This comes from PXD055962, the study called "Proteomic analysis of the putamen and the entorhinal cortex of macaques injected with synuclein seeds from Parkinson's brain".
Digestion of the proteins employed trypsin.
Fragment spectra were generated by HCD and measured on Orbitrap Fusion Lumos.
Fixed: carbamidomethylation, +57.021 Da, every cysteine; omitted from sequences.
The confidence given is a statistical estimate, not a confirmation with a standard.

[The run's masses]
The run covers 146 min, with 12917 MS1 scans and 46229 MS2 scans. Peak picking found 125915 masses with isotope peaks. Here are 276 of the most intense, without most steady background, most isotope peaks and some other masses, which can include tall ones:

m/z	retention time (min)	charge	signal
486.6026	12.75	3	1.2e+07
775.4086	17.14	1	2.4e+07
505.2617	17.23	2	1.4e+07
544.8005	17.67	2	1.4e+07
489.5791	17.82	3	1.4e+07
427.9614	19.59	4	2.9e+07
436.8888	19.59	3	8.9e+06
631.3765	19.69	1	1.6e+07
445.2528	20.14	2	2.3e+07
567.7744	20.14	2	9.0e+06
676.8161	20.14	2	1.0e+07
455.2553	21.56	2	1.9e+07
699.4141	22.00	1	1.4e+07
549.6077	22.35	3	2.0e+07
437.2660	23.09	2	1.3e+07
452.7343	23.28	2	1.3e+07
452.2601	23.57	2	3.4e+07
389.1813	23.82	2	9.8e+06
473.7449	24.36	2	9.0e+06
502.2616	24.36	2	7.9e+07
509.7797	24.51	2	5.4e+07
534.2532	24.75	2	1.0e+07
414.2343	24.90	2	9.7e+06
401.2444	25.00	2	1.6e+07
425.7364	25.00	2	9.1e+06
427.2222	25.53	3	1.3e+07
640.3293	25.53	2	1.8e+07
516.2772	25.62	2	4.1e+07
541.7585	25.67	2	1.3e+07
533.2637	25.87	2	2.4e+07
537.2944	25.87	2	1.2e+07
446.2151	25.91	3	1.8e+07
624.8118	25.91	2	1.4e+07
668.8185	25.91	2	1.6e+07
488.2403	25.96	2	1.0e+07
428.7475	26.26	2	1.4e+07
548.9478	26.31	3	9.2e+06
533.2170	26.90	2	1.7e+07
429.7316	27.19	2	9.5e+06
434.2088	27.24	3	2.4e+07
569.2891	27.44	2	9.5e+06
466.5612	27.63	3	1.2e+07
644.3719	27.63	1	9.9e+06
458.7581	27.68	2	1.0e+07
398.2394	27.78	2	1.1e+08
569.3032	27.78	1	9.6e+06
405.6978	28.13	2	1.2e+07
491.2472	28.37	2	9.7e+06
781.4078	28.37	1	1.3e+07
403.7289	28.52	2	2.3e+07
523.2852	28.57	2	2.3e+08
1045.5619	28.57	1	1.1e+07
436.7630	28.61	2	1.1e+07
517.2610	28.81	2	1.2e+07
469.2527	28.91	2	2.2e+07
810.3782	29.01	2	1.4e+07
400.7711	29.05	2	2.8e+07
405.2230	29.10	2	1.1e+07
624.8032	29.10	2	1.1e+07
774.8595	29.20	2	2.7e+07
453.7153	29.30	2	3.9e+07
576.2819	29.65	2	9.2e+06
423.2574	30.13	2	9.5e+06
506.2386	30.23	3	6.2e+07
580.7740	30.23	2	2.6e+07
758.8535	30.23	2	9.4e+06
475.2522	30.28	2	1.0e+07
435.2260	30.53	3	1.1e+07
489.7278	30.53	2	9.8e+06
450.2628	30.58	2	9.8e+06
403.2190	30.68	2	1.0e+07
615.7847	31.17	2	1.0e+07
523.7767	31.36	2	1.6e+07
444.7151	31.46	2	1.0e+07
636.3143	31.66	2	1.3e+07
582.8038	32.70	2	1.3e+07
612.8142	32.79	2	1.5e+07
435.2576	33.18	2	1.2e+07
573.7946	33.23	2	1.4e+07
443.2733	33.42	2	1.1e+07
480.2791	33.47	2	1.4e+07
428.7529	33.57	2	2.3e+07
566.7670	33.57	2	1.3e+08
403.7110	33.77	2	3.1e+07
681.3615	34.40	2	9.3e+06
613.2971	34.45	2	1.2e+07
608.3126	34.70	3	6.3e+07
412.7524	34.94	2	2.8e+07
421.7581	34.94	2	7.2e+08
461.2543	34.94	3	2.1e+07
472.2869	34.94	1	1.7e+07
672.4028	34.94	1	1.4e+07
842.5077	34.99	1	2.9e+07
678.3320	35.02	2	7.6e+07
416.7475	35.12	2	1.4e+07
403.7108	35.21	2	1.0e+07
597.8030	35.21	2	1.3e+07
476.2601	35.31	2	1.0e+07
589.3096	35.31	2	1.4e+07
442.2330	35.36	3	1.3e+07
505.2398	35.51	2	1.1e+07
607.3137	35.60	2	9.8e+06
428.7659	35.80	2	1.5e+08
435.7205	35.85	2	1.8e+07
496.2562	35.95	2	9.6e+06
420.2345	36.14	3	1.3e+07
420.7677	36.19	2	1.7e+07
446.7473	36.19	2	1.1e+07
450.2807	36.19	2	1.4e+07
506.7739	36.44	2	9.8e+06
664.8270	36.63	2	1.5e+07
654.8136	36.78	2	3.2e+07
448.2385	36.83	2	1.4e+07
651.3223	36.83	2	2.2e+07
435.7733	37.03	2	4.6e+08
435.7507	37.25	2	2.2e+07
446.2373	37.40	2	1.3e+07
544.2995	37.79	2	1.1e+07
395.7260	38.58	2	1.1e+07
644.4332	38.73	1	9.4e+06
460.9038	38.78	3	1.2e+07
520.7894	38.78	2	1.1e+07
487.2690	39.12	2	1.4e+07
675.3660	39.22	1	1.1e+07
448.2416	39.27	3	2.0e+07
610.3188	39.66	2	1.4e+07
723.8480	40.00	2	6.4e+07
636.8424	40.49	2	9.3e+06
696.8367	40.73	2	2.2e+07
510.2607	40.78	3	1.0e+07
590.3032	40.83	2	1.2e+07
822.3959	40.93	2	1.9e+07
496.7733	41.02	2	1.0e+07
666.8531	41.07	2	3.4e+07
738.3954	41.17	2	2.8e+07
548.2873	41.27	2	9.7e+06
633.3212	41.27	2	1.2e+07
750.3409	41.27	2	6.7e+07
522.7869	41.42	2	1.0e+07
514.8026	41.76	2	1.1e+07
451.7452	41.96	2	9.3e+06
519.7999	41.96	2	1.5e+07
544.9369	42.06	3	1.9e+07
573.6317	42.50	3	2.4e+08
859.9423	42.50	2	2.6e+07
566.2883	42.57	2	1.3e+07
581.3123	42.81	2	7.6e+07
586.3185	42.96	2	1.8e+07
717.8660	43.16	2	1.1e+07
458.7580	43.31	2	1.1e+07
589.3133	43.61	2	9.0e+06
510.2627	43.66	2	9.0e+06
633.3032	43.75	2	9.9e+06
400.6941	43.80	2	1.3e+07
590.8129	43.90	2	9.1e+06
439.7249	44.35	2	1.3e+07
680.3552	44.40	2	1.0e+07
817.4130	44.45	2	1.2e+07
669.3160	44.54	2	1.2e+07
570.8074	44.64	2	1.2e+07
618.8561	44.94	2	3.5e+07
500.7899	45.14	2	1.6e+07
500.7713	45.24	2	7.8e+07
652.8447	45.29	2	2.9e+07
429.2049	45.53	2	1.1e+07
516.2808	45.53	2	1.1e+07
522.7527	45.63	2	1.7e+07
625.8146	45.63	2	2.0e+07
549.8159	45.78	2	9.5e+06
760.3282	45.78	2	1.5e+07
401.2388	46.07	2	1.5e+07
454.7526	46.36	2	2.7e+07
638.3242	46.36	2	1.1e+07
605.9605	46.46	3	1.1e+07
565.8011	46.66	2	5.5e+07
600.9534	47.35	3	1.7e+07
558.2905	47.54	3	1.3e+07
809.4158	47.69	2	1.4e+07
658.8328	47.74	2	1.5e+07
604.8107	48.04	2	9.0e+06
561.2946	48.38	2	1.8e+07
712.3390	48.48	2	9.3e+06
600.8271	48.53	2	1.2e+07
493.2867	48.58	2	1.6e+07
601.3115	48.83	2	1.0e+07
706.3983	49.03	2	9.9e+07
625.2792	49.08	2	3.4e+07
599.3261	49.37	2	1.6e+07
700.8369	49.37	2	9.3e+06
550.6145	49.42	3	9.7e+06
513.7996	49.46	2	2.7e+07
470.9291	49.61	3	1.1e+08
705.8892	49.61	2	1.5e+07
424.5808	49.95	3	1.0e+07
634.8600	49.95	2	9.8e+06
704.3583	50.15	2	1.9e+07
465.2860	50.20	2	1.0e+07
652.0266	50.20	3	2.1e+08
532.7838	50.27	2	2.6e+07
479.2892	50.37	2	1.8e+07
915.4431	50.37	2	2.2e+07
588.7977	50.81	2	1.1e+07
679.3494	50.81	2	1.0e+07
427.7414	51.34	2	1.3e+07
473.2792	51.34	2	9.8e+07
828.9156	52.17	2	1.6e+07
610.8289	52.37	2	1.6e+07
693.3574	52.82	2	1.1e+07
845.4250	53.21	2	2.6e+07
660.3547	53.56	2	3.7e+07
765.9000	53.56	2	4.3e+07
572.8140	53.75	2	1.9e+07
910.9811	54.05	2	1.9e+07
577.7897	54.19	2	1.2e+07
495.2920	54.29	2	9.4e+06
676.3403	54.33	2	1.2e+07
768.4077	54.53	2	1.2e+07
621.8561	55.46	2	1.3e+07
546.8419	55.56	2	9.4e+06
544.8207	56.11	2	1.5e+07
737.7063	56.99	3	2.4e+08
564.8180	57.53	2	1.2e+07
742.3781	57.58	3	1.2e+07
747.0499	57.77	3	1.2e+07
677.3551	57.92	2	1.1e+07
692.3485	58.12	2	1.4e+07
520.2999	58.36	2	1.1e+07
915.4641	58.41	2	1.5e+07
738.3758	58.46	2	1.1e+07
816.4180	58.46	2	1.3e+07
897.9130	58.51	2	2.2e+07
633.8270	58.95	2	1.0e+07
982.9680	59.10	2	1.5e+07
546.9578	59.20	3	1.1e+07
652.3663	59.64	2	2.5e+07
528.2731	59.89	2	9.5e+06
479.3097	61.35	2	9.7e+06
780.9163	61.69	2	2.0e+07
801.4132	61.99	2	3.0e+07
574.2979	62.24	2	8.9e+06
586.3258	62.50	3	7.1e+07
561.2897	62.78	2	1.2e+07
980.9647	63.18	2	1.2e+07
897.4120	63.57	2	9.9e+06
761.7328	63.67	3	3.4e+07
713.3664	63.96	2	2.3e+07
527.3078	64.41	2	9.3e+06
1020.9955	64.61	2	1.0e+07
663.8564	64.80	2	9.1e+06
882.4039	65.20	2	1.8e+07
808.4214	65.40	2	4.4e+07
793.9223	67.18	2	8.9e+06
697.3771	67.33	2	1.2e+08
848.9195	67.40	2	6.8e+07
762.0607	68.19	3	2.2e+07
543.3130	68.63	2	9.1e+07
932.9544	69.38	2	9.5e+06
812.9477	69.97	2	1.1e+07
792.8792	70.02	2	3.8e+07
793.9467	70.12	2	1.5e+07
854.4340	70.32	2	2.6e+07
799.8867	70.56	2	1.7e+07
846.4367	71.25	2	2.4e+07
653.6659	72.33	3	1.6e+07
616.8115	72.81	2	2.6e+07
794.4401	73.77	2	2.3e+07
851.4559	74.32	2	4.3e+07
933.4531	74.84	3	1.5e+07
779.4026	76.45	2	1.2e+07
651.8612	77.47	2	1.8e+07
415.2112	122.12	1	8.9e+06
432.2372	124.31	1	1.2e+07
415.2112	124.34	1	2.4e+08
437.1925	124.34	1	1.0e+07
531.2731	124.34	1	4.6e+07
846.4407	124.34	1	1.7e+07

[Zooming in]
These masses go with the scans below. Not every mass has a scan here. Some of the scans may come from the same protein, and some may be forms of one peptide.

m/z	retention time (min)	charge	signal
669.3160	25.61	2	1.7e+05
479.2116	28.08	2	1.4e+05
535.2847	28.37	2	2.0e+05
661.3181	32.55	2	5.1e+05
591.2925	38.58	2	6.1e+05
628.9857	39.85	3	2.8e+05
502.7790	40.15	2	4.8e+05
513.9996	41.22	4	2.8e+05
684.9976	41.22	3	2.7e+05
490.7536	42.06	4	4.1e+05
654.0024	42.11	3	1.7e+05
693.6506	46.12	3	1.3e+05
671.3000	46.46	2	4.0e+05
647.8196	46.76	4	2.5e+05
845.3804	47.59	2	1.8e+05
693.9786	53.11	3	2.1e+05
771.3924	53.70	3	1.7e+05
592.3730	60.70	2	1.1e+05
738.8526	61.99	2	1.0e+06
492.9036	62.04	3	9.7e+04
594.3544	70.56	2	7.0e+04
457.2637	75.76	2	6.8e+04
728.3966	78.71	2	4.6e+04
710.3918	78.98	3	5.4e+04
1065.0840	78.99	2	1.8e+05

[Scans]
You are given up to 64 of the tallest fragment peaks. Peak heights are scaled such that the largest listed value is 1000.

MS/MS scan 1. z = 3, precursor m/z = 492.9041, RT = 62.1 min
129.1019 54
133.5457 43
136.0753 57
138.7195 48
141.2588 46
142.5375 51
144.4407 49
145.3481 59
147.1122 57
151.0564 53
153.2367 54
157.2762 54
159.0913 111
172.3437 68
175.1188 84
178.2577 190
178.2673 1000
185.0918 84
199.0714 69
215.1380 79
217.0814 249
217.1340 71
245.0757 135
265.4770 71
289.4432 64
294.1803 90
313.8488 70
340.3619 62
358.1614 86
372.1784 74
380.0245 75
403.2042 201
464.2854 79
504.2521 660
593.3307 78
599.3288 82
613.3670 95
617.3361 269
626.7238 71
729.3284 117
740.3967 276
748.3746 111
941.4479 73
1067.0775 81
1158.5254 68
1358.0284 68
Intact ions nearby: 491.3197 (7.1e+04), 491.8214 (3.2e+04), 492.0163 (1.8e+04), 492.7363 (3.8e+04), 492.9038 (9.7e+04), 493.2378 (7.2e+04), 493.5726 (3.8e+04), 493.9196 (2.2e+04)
Peak identities:
- y1, 175.12
- y3, 403.20
- y4, 504.25
- y5, 617.34
- y6, 748.37
- b3, 358.16
- b6, 729.33
- y5-H2O, 599.33
- int. ELE, 372.18
Leading candidate: LDELEEMLTNNR (99%)

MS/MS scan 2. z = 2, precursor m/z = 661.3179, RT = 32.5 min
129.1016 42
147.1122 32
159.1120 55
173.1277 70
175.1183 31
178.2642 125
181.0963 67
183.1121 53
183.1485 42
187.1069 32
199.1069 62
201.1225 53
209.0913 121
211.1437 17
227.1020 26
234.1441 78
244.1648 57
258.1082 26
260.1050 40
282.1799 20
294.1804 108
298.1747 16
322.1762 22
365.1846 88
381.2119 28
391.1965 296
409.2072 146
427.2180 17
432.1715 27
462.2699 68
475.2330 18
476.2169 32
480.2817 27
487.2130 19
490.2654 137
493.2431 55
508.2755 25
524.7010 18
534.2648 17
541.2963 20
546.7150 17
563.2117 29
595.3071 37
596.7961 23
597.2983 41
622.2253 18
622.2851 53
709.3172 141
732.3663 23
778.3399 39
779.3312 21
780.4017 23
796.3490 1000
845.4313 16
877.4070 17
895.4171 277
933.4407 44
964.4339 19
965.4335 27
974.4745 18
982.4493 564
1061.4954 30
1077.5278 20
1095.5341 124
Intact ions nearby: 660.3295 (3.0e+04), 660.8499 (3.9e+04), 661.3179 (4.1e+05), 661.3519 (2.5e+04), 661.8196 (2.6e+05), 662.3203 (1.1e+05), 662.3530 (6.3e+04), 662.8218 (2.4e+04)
Peak identities:
- y1, 147.11
- y2, 234.14
- y3, 365.18
- y4, 493.24
- y5, 622.29
- y6, 709.32
- y7, 796.35
- y8, 895.42
- y9, 982.45
- y10, 1095.53
- y11^2, 596.80
- b2, 227.10
- b4, 427.22
- y1-H2O, 129.10
- y4-H2O, 475.23
- y4-NH3, 476.22
- y7-H2O, 778.34
- y8-H2O, 877.41
- y9-H2O, 964.43
- y10-H2O, 1077.53
- b2-H2O, 209.09
- b3-H2O, 322.18
- b4-H2O, 409.21
- b5-H2O, 508.28
- b6-H2O, 595.31
- a2, 199.11
- int. SV-CO, 159.11
- int. IS-CO, 173.13
- int. IS-H2O, 183.11
- int. PI-CO, 183.15
- int. SV, 187.11
- int. IS, 201.12
- int. PI, 211.14
- int. EQ, 258.11
- int. QM, 260.11
- int. PIS, 298.17
- int. SSEQ, 432.17
Leading candidate: EPISVSSEQMSK (99%)

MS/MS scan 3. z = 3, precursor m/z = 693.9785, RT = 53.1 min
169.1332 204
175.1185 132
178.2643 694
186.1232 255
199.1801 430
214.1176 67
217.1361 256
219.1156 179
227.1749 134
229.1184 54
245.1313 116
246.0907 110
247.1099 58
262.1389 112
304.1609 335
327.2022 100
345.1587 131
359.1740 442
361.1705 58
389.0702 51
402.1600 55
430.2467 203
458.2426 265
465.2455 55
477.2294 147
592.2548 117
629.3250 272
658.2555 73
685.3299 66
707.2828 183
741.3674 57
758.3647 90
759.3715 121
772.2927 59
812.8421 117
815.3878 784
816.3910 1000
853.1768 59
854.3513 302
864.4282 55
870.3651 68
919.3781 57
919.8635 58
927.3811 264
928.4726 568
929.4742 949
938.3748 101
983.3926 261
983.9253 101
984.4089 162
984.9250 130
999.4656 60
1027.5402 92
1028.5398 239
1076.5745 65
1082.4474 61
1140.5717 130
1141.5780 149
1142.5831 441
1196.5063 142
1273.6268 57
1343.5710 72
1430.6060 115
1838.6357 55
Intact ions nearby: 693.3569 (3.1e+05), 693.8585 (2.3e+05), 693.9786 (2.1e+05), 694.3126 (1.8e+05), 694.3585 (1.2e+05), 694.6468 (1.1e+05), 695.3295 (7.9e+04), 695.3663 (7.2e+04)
Peak identities:
- y2, 262.14
- y4, 477.23
- y5, 592.25
- y6, 707.28
- y7, 854.35
- y8, 983.39
- y10, 1196.51
- y11, 1343.57
- y12, 1430.61
- y14^2, 812.84
- y15^2, 870.37
- y16^2, 927.38
- y17^2, 983.93
- b2, 227.17
- a2, 199.18
Leading candidate: ILNN[Deamidated]GHSFNVEFDDSQDK (95%)

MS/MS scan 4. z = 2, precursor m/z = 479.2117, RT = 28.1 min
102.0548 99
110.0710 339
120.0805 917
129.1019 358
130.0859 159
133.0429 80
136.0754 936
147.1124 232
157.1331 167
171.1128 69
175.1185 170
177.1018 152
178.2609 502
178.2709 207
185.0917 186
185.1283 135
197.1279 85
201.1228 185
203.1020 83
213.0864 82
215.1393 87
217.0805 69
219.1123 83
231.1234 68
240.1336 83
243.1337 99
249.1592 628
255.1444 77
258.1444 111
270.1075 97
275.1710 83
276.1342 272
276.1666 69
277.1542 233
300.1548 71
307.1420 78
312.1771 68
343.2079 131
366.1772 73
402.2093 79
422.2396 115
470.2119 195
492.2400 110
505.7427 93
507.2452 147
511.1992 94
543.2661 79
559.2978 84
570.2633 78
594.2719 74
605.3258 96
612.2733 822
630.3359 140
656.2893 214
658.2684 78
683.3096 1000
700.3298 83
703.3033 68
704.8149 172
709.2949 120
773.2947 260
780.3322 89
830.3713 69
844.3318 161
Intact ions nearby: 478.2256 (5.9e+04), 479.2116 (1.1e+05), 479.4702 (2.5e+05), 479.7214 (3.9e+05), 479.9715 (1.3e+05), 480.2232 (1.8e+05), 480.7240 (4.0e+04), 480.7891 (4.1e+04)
Peak identities:
- y1, 147.11
- y2, 307.14
- y4, 511.20
- y5, 658.27
- y6, 773.29
- y7, 844.33
- b2, 185.13
- b3, 300.15
- y1-H2O, 129.10
- y1-NH3, 130.09
- y5-CH4SO, 594.27
- y6-CH4SO, 709.29
- y7-CH4SO, 780.33
- a2, 157.13
- imm F, 120.08
- imm C(cam), 133.04
Leading candidate: IADFGM[Oxidation]CK (70%); LADFGM[Oxidation]CK (30%)
The sequence fits with Ile and with Leu.

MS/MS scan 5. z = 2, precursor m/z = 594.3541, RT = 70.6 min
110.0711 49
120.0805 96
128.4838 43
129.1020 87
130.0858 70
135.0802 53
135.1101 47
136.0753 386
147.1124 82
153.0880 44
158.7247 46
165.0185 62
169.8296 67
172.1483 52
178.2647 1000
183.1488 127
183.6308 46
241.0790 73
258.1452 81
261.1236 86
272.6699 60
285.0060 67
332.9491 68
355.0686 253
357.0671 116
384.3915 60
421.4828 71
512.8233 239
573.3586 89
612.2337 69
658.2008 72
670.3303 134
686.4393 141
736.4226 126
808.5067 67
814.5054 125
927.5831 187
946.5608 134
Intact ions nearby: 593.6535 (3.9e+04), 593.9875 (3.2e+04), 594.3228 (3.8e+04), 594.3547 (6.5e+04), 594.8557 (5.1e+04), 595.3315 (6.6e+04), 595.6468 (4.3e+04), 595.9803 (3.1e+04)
Peak identities:
- y1, 147.11
- y5, 573.36
- y6, 686.44
- y7, 814.51
- y8, 927.58
- y9^2, 512.82
- b2, 261.12
- y1-H2O, 129.10
- y1-NH3, 130.09
- imm Y, 136.08
Leading candidate: YPLQLAELLK (99%)

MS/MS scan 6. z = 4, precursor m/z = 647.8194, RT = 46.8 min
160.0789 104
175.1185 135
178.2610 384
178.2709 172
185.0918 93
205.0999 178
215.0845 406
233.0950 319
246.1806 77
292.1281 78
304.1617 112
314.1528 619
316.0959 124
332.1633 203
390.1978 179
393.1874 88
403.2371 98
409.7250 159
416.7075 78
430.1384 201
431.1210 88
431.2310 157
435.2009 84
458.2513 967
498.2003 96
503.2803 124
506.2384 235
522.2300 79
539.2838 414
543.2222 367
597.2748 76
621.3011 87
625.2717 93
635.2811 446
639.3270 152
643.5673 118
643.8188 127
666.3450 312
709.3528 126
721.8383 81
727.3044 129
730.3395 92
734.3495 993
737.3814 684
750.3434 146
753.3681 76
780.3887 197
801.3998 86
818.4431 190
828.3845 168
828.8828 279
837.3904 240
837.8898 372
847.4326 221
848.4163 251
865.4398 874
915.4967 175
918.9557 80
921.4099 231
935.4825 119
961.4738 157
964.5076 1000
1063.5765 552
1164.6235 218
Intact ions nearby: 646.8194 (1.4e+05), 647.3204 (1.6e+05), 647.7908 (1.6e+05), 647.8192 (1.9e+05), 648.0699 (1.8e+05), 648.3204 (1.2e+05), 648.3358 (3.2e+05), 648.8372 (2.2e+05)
Peak identities:
- y2, 246.18
- y7, 818.44
- y7^2, 409.73
- y8, 915.50
- y8^2, 458.25
- b5, 625.27
- b6, 753.37
- b12^2, 730.34
- b14^2, 837.39
- b7-H2O^2, 416.71
- b14-H2O^2, 828.38
- a5, 597.27
- precursor-NH3^4, 643.57
- precursor-NH3^4 M+1, 643.82
- b14-H2O^2 M+1, 828.88
- b14^2 M+1, 837.89
Leading candidate: ETAHWKPPPWNDVDPPKDTMVK (90%)
Further peaks fit a co-eluting peptide: EGM[Oxidation]NIVEAMER, charge 2, m/z 647.79; its peaks: y1 175.12, y2 304.16, y3 435.20, y4 506.24, y5 635.28, y6 734.35, y7 847.43, y8 961.47

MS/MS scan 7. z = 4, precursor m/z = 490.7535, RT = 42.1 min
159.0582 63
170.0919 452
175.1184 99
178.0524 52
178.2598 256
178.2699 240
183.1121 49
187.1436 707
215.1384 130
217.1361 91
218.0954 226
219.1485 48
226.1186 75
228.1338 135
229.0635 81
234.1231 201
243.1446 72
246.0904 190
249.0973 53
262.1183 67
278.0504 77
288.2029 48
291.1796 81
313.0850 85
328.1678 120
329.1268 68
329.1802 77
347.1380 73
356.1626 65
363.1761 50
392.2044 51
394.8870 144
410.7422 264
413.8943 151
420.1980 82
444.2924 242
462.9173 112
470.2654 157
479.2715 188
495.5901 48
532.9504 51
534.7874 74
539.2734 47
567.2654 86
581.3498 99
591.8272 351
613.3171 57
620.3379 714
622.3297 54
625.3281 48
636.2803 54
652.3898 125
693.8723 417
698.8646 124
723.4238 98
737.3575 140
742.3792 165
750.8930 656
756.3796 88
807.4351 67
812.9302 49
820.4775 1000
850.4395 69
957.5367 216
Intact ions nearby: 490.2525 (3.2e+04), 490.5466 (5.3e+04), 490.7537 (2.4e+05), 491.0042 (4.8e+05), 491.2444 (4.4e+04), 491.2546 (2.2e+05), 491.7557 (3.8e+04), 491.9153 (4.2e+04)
Peak identities:
- y1, 175.12
- y2, 288.20
- y4, 444.29
- y5, 581.35
- y5^2, 291.18
- y6, 652.39
- y7, 723.42
- y8, 820.48
- y8^2, 410.74
- y9, 957.54
- y9^2, 479.27
- y11^2, 591.83
- y11^3, 394.89
- y12^2, 620.34
- y12^3, 413.89
- y13^2, 693.87
- y13^3, 462.92
- y14^2, 750.89
- y15^2, 807.44
- b2, 246.09
- b3, 347.14
- y10-NH3^2, 534.79
- y14-NH3^2, 742.38
- b2-NH3, 229.06
- b3-H2O, 329.13
- a2, 218.10
- int. TL-CO, 187.14
- int. TL, 215.14
- int. PQ, 226.12
- int. LN, 228.13
- int. NF-CO, 234.12
- int. NF, 262.12
- int. TLN, 329.18
- int. PQH, 363.18
- int. GPQH, 420.20
Leading candidate: NMTLNFGPQHPAAHGVLR (99%)

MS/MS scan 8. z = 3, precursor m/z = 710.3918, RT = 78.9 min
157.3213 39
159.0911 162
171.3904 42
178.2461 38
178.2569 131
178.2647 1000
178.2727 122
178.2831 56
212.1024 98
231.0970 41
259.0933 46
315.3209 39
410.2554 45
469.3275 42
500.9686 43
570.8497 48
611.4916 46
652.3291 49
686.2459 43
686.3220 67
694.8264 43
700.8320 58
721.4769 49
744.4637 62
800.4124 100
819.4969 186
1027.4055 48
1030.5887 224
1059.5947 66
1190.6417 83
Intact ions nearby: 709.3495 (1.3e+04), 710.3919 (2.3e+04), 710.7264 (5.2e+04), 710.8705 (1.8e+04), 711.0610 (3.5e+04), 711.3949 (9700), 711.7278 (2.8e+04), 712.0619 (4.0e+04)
Peak identities:
- y7, 819.50
- y7^2, 410.26
- y9, 1030.59
- b8, 800.41
- imm W, 159.09
Leading candidate: TPVVSSQTWLPNPVVYITK (60%); other (40%)

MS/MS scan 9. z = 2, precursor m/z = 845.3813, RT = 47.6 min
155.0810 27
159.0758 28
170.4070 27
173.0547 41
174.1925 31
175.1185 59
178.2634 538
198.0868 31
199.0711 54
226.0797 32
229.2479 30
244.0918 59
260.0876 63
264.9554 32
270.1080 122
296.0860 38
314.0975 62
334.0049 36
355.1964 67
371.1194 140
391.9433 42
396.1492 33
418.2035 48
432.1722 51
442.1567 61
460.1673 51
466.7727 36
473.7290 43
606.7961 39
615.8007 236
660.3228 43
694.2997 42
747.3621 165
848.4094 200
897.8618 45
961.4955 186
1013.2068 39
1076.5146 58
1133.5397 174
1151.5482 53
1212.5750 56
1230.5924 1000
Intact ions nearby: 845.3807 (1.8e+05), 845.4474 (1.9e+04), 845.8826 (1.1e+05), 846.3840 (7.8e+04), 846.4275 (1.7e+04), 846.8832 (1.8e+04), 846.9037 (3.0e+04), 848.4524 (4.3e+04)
Peak identities:
- y1, 175.12
- y3, 418.20
- y5, 660.32
- y6, 747.36
- y7, 848.41
- y8, 961.50
- y9, 1076.51
- y10, 1133.54
- y11, 1230.59
- y11^2, 615.80
- b5, 460.17
- y11-H2O, 1212.58
- y11-H2O^2, 606.80
- b2-H2O, 199.07
- b3-H2O, 314.10
- b4-H2O, 371.12
- b5-H2O, 442.16
- a5, 432.17
- int. PG, 155.08
- int. DG, 173.05
- int. EN-H2O, 226.08
- int. EN, 244.09
- int. SDG, 260.09
- int. PGD, 270.11
Leading candidate: ESDGAPGDLTSLENER (99%)

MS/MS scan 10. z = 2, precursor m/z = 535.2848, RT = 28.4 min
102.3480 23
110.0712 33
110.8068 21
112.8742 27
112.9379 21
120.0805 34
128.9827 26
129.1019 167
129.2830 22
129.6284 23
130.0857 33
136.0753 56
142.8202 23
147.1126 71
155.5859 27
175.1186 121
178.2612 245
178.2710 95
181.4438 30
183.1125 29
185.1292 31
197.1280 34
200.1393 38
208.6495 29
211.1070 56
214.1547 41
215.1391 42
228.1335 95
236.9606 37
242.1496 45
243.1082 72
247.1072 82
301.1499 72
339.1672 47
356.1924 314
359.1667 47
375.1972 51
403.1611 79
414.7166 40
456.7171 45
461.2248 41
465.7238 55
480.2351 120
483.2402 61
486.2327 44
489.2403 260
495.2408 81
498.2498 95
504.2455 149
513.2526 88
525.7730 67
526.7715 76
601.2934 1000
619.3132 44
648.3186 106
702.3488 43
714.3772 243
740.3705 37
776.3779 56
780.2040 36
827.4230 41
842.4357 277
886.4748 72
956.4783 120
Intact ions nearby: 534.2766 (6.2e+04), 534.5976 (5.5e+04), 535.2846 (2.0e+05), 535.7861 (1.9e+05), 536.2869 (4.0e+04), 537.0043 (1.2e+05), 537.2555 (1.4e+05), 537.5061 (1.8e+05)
Peak identities:
- y1, 175.12
- y3, 375.20
- y4, 504.25
- y5, 601.29
- y5^2, 301.15
- y6, 714.38
- y7, 842.44
- y8, 956.48
- b2, 228.13
- b3, 356.19
- y4-H2O, 486.23
- b2-NH3, 211.11
- b3-NH3, 339.17
- a2, 200.14
- precursor-NH3^2, 526.77
- int. QL-CO, 214.15
- int. QL, 242.15
- int. NQ, 243.11
Leading candidate: INQLPEAER (99%)

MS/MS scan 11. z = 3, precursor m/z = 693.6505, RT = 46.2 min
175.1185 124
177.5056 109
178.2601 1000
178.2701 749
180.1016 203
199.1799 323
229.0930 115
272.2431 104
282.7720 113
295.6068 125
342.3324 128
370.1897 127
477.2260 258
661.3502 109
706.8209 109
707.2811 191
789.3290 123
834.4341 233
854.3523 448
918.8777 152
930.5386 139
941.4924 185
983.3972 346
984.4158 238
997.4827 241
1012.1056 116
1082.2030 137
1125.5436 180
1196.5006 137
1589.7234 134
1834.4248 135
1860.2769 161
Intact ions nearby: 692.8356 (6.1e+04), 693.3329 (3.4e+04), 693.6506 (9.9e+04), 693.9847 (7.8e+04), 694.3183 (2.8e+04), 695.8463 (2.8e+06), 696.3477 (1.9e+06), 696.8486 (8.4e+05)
Relative to scan 3, the neutral mass is about 0.98 Da lighter. Shared peaks include scan 3's y4, y6, y7, y8 and y10.
Peak identities:
- y4, 477.23
- y6, 707.28
- y7, 854.35
- y8, 983.40
- y10, 1196.50
- b9, 997.48
- a2, 199.18
Leading candidate: ILNNGHSFNVEFDDSQDK (90%)

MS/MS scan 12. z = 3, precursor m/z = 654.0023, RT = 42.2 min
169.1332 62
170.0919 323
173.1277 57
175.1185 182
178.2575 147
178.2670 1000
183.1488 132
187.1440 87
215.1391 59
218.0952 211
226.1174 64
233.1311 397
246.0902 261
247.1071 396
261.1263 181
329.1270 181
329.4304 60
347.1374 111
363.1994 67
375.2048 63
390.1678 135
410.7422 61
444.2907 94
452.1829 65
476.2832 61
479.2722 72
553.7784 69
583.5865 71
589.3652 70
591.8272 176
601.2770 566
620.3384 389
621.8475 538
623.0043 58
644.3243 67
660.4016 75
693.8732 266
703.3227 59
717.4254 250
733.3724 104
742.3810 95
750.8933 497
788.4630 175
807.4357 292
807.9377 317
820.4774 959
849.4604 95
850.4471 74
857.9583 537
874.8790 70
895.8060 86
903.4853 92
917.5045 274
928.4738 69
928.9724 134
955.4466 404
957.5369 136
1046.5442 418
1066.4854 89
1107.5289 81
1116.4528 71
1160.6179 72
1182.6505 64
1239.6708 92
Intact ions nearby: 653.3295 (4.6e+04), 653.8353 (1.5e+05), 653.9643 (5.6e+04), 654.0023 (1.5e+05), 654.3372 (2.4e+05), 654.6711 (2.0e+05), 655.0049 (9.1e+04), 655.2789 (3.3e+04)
The same neutral mass as scan 7, in a different charge state and at about the same time. Recurring here: that scan's y8^2, y9, y9^2, y11^2, y12^2, y13^2, y14^2 and y15^2.
Peak identities:
- y1, 175.12
- y4, 444.29
- y8, 820.48
- y8^2, 410.74
- y9, 957.54
- y9^2, 479.27
- y11, 1182.65
- y11^2, 591.83
- y12, 1239.67
- y12^2, 620.34
- y13^2, 693.87
- y14^2, 750.89
- y15^2, 807.44
- y16^2, 857.96
- b2, 246.09
- b3, 347.14
- y14-NH3^2, 742.38
- b3-H2O, 329.13
- b6-H2O, 703.32
- a2, 218.10
- int. LNF, 375.20
- y15^2 M+1, 807.94
Leading candidate: NMTLNFGPQHPAAHGVLR (99%)

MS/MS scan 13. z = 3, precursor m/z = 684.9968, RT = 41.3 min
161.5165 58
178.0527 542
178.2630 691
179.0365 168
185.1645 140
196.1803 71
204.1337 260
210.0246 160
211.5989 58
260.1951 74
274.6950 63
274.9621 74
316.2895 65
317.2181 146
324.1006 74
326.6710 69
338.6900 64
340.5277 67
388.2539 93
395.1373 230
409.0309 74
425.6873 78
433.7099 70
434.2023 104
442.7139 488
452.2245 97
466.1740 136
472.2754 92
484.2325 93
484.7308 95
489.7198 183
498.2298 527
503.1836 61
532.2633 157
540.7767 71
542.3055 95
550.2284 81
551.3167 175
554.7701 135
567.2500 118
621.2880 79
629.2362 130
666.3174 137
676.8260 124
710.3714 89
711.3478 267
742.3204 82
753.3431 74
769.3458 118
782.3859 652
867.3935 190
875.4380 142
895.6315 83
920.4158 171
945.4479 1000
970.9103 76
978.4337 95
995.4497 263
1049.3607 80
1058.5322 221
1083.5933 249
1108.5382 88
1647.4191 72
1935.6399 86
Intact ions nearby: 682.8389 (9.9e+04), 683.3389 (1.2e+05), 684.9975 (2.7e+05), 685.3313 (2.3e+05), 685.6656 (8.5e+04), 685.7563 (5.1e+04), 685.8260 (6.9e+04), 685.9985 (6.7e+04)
Peak identities:
- y2, 204.13
- y3, 317.22
- y4, 388.25
- y5, 551.32
- y6, 711.35
- y7, 782.39
- y8, 945.45
- y9, 1058.53
- b4, 452.22
- b5, 567.25
- b6, 666.32
- b7, 753.34
- b8, 867.39
- b8^2, 434.20
- b9, 995.45
- b9^2, 498.23
- b10, 1108.54
- b10^2, 554.77
- b5-NH3, 550.23
- b8-NH3^2, 425.69
- b9-NH3, 978.43
- b9-NH3^2, 489.72
- int. CY, 324.10
- int. YAC, 395.14
- int. ACYA, 466.17
Leading candidate: KDHADVSNQLYACYAIGK (99%)

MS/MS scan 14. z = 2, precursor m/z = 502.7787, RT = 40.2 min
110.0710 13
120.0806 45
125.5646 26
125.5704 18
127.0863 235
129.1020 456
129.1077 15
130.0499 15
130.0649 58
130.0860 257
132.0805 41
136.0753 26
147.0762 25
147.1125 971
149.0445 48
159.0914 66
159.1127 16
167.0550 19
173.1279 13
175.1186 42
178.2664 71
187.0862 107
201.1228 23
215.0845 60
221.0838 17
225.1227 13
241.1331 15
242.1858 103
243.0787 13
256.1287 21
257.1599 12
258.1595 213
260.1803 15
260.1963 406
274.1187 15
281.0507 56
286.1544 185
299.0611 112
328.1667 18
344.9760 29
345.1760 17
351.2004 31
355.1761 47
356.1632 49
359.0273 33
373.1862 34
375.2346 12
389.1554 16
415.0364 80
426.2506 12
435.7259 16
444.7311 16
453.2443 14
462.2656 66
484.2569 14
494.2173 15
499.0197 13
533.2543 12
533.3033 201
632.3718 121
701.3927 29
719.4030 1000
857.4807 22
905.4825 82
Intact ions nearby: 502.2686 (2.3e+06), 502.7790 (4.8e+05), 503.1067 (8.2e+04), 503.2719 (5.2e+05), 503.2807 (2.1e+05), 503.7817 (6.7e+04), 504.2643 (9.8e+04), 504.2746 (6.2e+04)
Peak identities:
- y1, 175.12
- y3, 375.23
- y4, 462.27
- y5, 533.30
- y6, 632.37
- y7, 719.40
- y8, 905.48
- y8^2, 453.24
- b2, 286.15
- b3, 373.19
- y2-NH3, 257.16
- y7-H2O, 701.39
- y7-H2O^2, 351.20
- y8-NH3^2, 444.73
- b3-H2O, 355.18
- a2, 258.16
- int. SVAS, 345.18
- imm W, 159.09
Leading candidate: VWSVASTVR (99%)

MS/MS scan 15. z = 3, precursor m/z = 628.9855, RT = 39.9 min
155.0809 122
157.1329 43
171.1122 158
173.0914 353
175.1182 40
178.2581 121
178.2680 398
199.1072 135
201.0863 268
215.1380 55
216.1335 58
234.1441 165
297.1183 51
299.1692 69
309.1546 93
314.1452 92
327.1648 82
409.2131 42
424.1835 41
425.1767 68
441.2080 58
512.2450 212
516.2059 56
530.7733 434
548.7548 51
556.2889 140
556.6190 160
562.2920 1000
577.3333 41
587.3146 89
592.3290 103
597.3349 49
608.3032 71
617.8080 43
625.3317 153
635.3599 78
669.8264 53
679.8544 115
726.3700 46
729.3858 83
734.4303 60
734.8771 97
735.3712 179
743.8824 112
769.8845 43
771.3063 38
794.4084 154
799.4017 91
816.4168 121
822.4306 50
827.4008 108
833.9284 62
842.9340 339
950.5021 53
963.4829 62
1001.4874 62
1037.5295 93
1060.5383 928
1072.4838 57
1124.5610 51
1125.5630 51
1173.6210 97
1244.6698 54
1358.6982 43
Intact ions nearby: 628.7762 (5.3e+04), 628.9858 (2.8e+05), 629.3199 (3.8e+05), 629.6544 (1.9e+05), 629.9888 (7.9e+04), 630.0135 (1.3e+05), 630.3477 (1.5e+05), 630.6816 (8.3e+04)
Peak identities:
- y2, 234.14
- y6, 592.33
- y7, 729.39
- y8, 816.42
- y9, 963.48
- y10, 1060.54
- y10^2, 530.77
- y11, 1173.62
- y11^2, 587.31
- y12, 1244.67
- y13, 1358.70
- y13^2, 679.85
- y14^2, 743.88
- y15^2, 794.41
- y16^2, 842.93
- y16^3, 562.29
- b2, 201.09
- y2-H2O, 216.13
- y14-H2O^2, 734.88
- y14-NH3^2, 735.37
- y16-H2O^2, 833.93
- a2, 173.09
- int. PT-CO, 171.11
- int. PT, 199.11
- int. NAL, 299.17
- int. PTQ-H2O, 309.15
- int. QNA, 314.15
- int. PTQ, 327.16
- int. PTQN, 441.21
- int. PTQNA, 512.25
- int. PTQNAL, 625.33
Leading candidate: AEPTQNALPFSHSSAISK (99%)

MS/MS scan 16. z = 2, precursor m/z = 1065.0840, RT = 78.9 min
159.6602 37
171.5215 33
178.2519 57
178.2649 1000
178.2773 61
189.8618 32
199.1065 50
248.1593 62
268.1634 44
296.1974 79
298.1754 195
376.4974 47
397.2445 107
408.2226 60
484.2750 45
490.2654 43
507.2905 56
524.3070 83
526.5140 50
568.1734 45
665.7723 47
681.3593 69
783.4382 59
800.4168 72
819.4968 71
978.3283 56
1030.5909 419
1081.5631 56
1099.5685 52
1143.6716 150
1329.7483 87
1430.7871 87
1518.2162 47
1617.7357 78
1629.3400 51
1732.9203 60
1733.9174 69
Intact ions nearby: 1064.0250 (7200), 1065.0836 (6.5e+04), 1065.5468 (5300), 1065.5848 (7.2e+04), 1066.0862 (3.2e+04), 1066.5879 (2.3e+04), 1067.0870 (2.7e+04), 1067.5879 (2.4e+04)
Peak identities:
- y2, 248.16
- y4, 524.31
- y7, 819.50
- y9, 1030.59
- y10, 1143.67
- y11, 1329.75
- y12, 1430.79
- y15, 1732.92
- b2, 199.11
- b3, 298.18
- b4, 397.24
- b5, 484.28
- b8, 800.42
- b10, 1099.57
- b7-H2O, 681.36
- b10-H2O, 1081.56
- int. PVV, 296.20
- int. PNPV, 408.22
- int. PNPVV, 507.29
- y15 M+1, 1733.92
Leading candidate: TPVVSSQTWLPNPVVYITK (99%)

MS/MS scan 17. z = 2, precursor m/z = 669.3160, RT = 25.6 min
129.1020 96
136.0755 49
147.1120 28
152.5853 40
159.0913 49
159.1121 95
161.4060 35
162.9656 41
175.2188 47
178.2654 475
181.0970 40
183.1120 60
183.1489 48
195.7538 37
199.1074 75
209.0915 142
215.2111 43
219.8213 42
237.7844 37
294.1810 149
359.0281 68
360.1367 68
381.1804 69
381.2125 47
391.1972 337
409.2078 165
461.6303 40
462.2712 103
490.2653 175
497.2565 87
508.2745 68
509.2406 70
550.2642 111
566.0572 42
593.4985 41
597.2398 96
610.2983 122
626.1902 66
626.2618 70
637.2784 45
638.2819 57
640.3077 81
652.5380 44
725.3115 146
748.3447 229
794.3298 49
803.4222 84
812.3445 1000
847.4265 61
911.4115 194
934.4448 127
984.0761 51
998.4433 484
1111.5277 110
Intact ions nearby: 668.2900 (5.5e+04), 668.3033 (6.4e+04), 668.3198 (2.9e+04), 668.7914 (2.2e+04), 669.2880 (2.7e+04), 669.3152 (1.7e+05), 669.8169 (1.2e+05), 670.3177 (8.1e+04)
Compared with scan 2, this peptide measures about 16.00 Da heavier. Recurring here: that scan's y1. Shifted by that mass: that scan's y3 to 381.18, y4 to 509.24, y5 to 638.28, y6 to 725.31, y7 to 812.34.
Peak identities:
- y1, 147.11
- y3, 381.18
- y4, 509.24
- y5, 638.28
- y6, 725.31
- y7, 812.34
- y8, 911.41
- y9, 998.44
- y10, 1111.53
- y1-H2O, 129.10
- y7-CH4SO, 748.34
- y7-H2O, 794.33
- y9-CH4SO, 934.44
- b2-H2O, 209.09
- b4-H2O, 409.21
- b5-H2O, 508.27
- a2, 199.11
Leading candidate: EPISVSSEQM[Oxidation]SK (99%)

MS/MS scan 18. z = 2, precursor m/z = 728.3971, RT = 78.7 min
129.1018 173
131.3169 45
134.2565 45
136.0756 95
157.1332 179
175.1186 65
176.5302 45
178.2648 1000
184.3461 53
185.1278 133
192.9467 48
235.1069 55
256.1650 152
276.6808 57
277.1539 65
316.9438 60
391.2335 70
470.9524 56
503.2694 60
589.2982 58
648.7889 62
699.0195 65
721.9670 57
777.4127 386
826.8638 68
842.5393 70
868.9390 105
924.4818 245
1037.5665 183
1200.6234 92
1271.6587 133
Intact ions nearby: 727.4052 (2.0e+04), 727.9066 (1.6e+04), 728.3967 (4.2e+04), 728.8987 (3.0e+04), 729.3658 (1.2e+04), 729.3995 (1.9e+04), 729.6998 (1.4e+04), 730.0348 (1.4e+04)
Peak identities:
- y7, 777.41
- y8, 924.48
- y9, 1037.57
- y10, 1200.62
- y11, 1271.66
- b2, 185.13
- b3, 256.17
- y1-H2O, 129.10
- a2, 157.13
- int. AY, 235.11
- int. YL, 277.15
- imm Y, 136.08
Leading candidate: AIAYLFPSGLFEK (90%)

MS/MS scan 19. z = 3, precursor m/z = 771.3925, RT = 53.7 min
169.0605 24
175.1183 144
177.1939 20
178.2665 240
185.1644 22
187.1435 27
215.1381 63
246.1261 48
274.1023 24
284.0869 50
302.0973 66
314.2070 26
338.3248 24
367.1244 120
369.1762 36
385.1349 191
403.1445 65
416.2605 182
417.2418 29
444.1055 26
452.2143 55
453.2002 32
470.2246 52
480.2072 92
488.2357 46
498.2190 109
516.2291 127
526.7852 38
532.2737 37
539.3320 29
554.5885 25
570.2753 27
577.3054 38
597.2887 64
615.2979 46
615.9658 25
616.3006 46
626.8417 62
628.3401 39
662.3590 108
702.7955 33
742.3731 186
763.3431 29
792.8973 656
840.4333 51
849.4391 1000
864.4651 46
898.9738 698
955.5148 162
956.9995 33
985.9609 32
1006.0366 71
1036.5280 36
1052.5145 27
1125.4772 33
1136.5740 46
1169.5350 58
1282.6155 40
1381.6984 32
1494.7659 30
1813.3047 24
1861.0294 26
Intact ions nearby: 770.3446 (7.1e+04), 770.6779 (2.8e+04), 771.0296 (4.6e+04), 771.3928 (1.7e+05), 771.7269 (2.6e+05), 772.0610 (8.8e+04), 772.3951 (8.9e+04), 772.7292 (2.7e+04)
Peak identities:
- y1, 175.12
- y3, 416.26
- y5, 628.34
- y9^2, 526.79
- y10^2, 577.31
- y11^2, 626.84
- y12^2, 662.36
- y13^2, 742.37
- y14^2, 792.90
- y15^2, 849.44
- y16^2, 898.97
- y17^2, 955.51
- y18^2, 1006.04
- b3, 302.10
- b4, 403.14
- b5, 516.23
- b6, 615.30
- y7-NH3, 864.47
- y10-NH3, 1136.57
- y15-H2O^2, 840.43
- b2-H2O, 169.06
- b3-H2O, 284.09
- b4-H2O, 385.13
- b5-H2O, 498.22
- b6-H2O, 597.29
- a3, 274.10
- a5, 488.24
- int. TL-CO, 187.14
- int. TL, 215.14
- int. TLV, 314.21
Leading candidate: EGDTLVLTCAVTGNPRPN[Deamidated]QIR (90%)

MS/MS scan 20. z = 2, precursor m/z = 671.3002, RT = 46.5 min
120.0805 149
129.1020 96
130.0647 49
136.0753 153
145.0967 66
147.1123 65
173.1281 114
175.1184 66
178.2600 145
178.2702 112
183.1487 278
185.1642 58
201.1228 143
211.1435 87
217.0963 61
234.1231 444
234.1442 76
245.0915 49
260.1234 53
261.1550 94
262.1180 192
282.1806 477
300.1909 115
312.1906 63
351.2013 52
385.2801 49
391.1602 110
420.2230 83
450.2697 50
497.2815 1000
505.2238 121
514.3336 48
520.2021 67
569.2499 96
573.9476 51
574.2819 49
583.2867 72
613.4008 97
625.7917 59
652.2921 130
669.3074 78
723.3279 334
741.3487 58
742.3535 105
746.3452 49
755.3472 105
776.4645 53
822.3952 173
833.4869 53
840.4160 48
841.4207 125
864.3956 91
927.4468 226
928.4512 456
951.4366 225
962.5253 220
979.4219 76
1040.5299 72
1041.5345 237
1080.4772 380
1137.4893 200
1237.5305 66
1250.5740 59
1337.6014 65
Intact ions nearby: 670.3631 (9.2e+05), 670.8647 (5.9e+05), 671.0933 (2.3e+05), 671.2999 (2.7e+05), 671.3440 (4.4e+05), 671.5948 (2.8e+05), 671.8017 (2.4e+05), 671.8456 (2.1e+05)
Peak identities:
- y1, 147.11
- y2, 261.16
- y4, 505.22
- y5, 652.29
- y6, 723.33
- y7, 822.40
- y8, 951.44
- y9, 1080.48
- b2, 262.12
- b3, 391.16
- b4, 520.20
- y1-H2O, 129.10
- b2-NH3, 245.09
- a2, 234.12
- imm F, 120.08
Leading candidate: NFEEVAFDENK (99%)
Further peaks fit a co-eluting peptide: LSVISVEDPPQR, charge 2, m/z 670.36; its peaks: y1 175.12, b2 201.12, b3 300.19, y4 497.28, y6 741.35, y7 840.42, y8 927.45, y9 1040.53

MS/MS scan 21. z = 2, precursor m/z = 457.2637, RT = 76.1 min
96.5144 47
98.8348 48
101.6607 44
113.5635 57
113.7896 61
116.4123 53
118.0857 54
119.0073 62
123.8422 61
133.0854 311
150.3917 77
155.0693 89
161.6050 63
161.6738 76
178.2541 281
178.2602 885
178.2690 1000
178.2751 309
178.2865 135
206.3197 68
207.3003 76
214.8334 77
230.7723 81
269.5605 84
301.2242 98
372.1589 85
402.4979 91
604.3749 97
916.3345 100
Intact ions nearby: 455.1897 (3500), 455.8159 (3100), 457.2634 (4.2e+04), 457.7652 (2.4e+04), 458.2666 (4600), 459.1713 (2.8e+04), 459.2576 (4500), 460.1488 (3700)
Peak identities:
- y5, 604.37
Leading candidate: HTAVRTTK (60%); other (40%)

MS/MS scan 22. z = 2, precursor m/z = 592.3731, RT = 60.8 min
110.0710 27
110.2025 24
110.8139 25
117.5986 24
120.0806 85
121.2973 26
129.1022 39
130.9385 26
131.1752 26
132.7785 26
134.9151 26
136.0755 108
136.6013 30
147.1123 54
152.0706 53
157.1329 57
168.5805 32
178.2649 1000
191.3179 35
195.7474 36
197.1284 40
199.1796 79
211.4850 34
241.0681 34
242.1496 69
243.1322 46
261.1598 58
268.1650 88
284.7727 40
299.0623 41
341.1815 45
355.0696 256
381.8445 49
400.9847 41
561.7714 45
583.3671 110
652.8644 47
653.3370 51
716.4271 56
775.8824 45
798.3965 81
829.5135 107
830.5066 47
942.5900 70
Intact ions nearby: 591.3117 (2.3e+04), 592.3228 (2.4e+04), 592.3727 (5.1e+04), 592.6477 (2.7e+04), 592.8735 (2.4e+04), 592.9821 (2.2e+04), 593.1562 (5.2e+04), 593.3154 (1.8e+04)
Peak identities:
- y1, 147.11
- y7, 716.43
- y8, 829.51
- y9, 942.59
- b2, 242.15
- y1-H2O, 129.10
- precursor-H2O^2, 583.37
Leading candidate: QLIIASIGQLK (90%)

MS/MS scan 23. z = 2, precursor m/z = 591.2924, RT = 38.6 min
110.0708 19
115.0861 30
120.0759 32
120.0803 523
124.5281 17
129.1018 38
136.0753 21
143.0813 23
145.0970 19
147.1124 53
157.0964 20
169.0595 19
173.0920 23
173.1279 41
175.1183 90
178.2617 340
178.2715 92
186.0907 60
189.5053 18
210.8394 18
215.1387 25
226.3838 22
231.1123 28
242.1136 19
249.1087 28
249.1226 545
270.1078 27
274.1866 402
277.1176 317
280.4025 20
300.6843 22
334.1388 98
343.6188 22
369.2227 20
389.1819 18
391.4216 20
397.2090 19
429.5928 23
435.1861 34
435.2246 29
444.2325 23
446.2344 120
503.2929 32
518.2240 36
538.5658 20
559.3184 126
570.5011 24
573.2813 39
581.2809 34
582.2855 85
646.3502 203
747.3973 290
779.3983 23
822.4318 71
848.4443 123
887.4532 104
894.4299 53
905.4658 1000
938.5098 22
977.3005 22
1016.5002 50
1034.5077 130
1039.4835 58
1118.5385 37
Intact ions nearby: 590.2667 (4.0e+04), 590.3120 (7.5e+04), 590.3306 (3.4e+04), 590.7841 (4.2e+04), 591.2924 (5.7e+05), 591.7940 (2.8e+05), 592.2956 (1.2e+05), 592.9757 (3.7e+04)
Peak identities:
- y1, 175.12
- y2, 274.19
- y4, 446.23
- y5, 559.32
- y6, 646.35
- y7, 747.40
- y8, 848.44
- y9, 905.47
- y10, 1034.51
- b2, 277.12
- b3, 334.14
- b4, 435.19
- y9-H2O, 887.45
- y9-H2O^2, 444.23
- y10-H2O, 1016.50
- b5-H2O, 518.22
- a2, 249.12
- precursor-H2O^2, 582.29
- imm F, 120.08
Leading candidate: FEGTTSLGDVR (99%)

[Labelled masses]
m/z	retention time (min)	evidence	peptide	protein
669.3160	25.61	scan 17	EPISVSSEQM[Oxidation]SK	CA2
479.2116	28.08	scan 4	IADFGM[Oxidation]CK (I or L uncertain)	PRKCB
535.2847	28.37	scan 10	INQLPEAER	TMEM126A
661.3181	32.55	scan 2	EPISVSSEQMSK	CA2
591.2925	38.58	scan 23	FEGTTSLGDVR	VPS26B
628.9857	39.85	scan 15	AEPTQNALPFSHSSAISK	HOMER1
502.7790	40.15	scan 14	VWSVASTVR	CADM4
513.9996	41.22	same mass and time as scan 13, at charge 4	KDHADVSNQLYACYAIGK	ATP6V1B2
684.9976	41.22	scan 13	KDHADVSNQLYACYAIGK	ATP6V1B2
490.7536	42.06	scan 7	NMTLNFGPQHPAAHGVLR	NDUFS2
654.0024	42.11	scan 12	NMTLNFGPQHPAAHGVLR	NDUFS2
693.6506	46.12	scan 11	ILNNGHSFNVEFDDSQDK	CA2
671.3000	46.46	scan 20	NFEEVAFDENK	P4HB
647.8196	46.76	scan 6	ETAHWKPPPWNDVDPPKDTMVK	NDUFS2
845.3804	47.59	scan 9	ESDGAPGDLTSLENER	SORBS1
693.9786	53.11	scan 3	ILNN[Deamidated]GHSFNVEFDDSQDK	CA2
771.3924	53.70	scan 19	EGDTLVLTCAVTGNPRPN[Deamidated]QIR	CADM4
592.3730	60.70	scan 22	QLIIASIGQLK	TBCE
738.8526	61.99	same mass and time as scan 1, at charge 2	LDELEEMLTNNR	NDUFS2
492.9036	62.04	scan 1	LDELEEMLTNNR	NDUFS2
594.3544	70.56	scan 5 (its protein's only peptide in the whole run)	YPLQLAELLK	SPATA13 (rests on one peptide)
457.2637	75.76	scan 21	HTAVRTTK (uncertain)	MRPS9, if the peptide is right
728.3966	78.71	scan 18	AIAYLFPSGLFEK	MRPS9
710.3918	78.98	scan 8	TPVVSSQTWLPNPVVYITK (uncertain)	NDUFB10, if the peptide is right
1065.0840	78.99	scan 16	TPVVSSQTWLPNPVVYITK	NDUFB10

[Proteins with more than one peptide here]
- Scans 1, 6, 7 and 12: 3 peptides of NADH dehydrogenase [ubiquinone] iron-sulfur protein 2, mitochondrial (NDUFS2, A0A096NQK6, Papio anubis). These scans cover residues 57-96 and 255-266 of its 463 residues.
- Scans 2, 3, 11 and 17: 2 peptides of Carbonic anhydrase (CA2, A0A096NDF1, Papio anubis). These scans cover residues 59-76 and 213-224 of its 316 residues.
- Scans 14 and 19: 2 peptides of Cell adhesion molecule 4 (CADM4, A0A0A0MWN3, Papio anubis). These scans cover residues 176-184 and 236-256 of its 387 residues.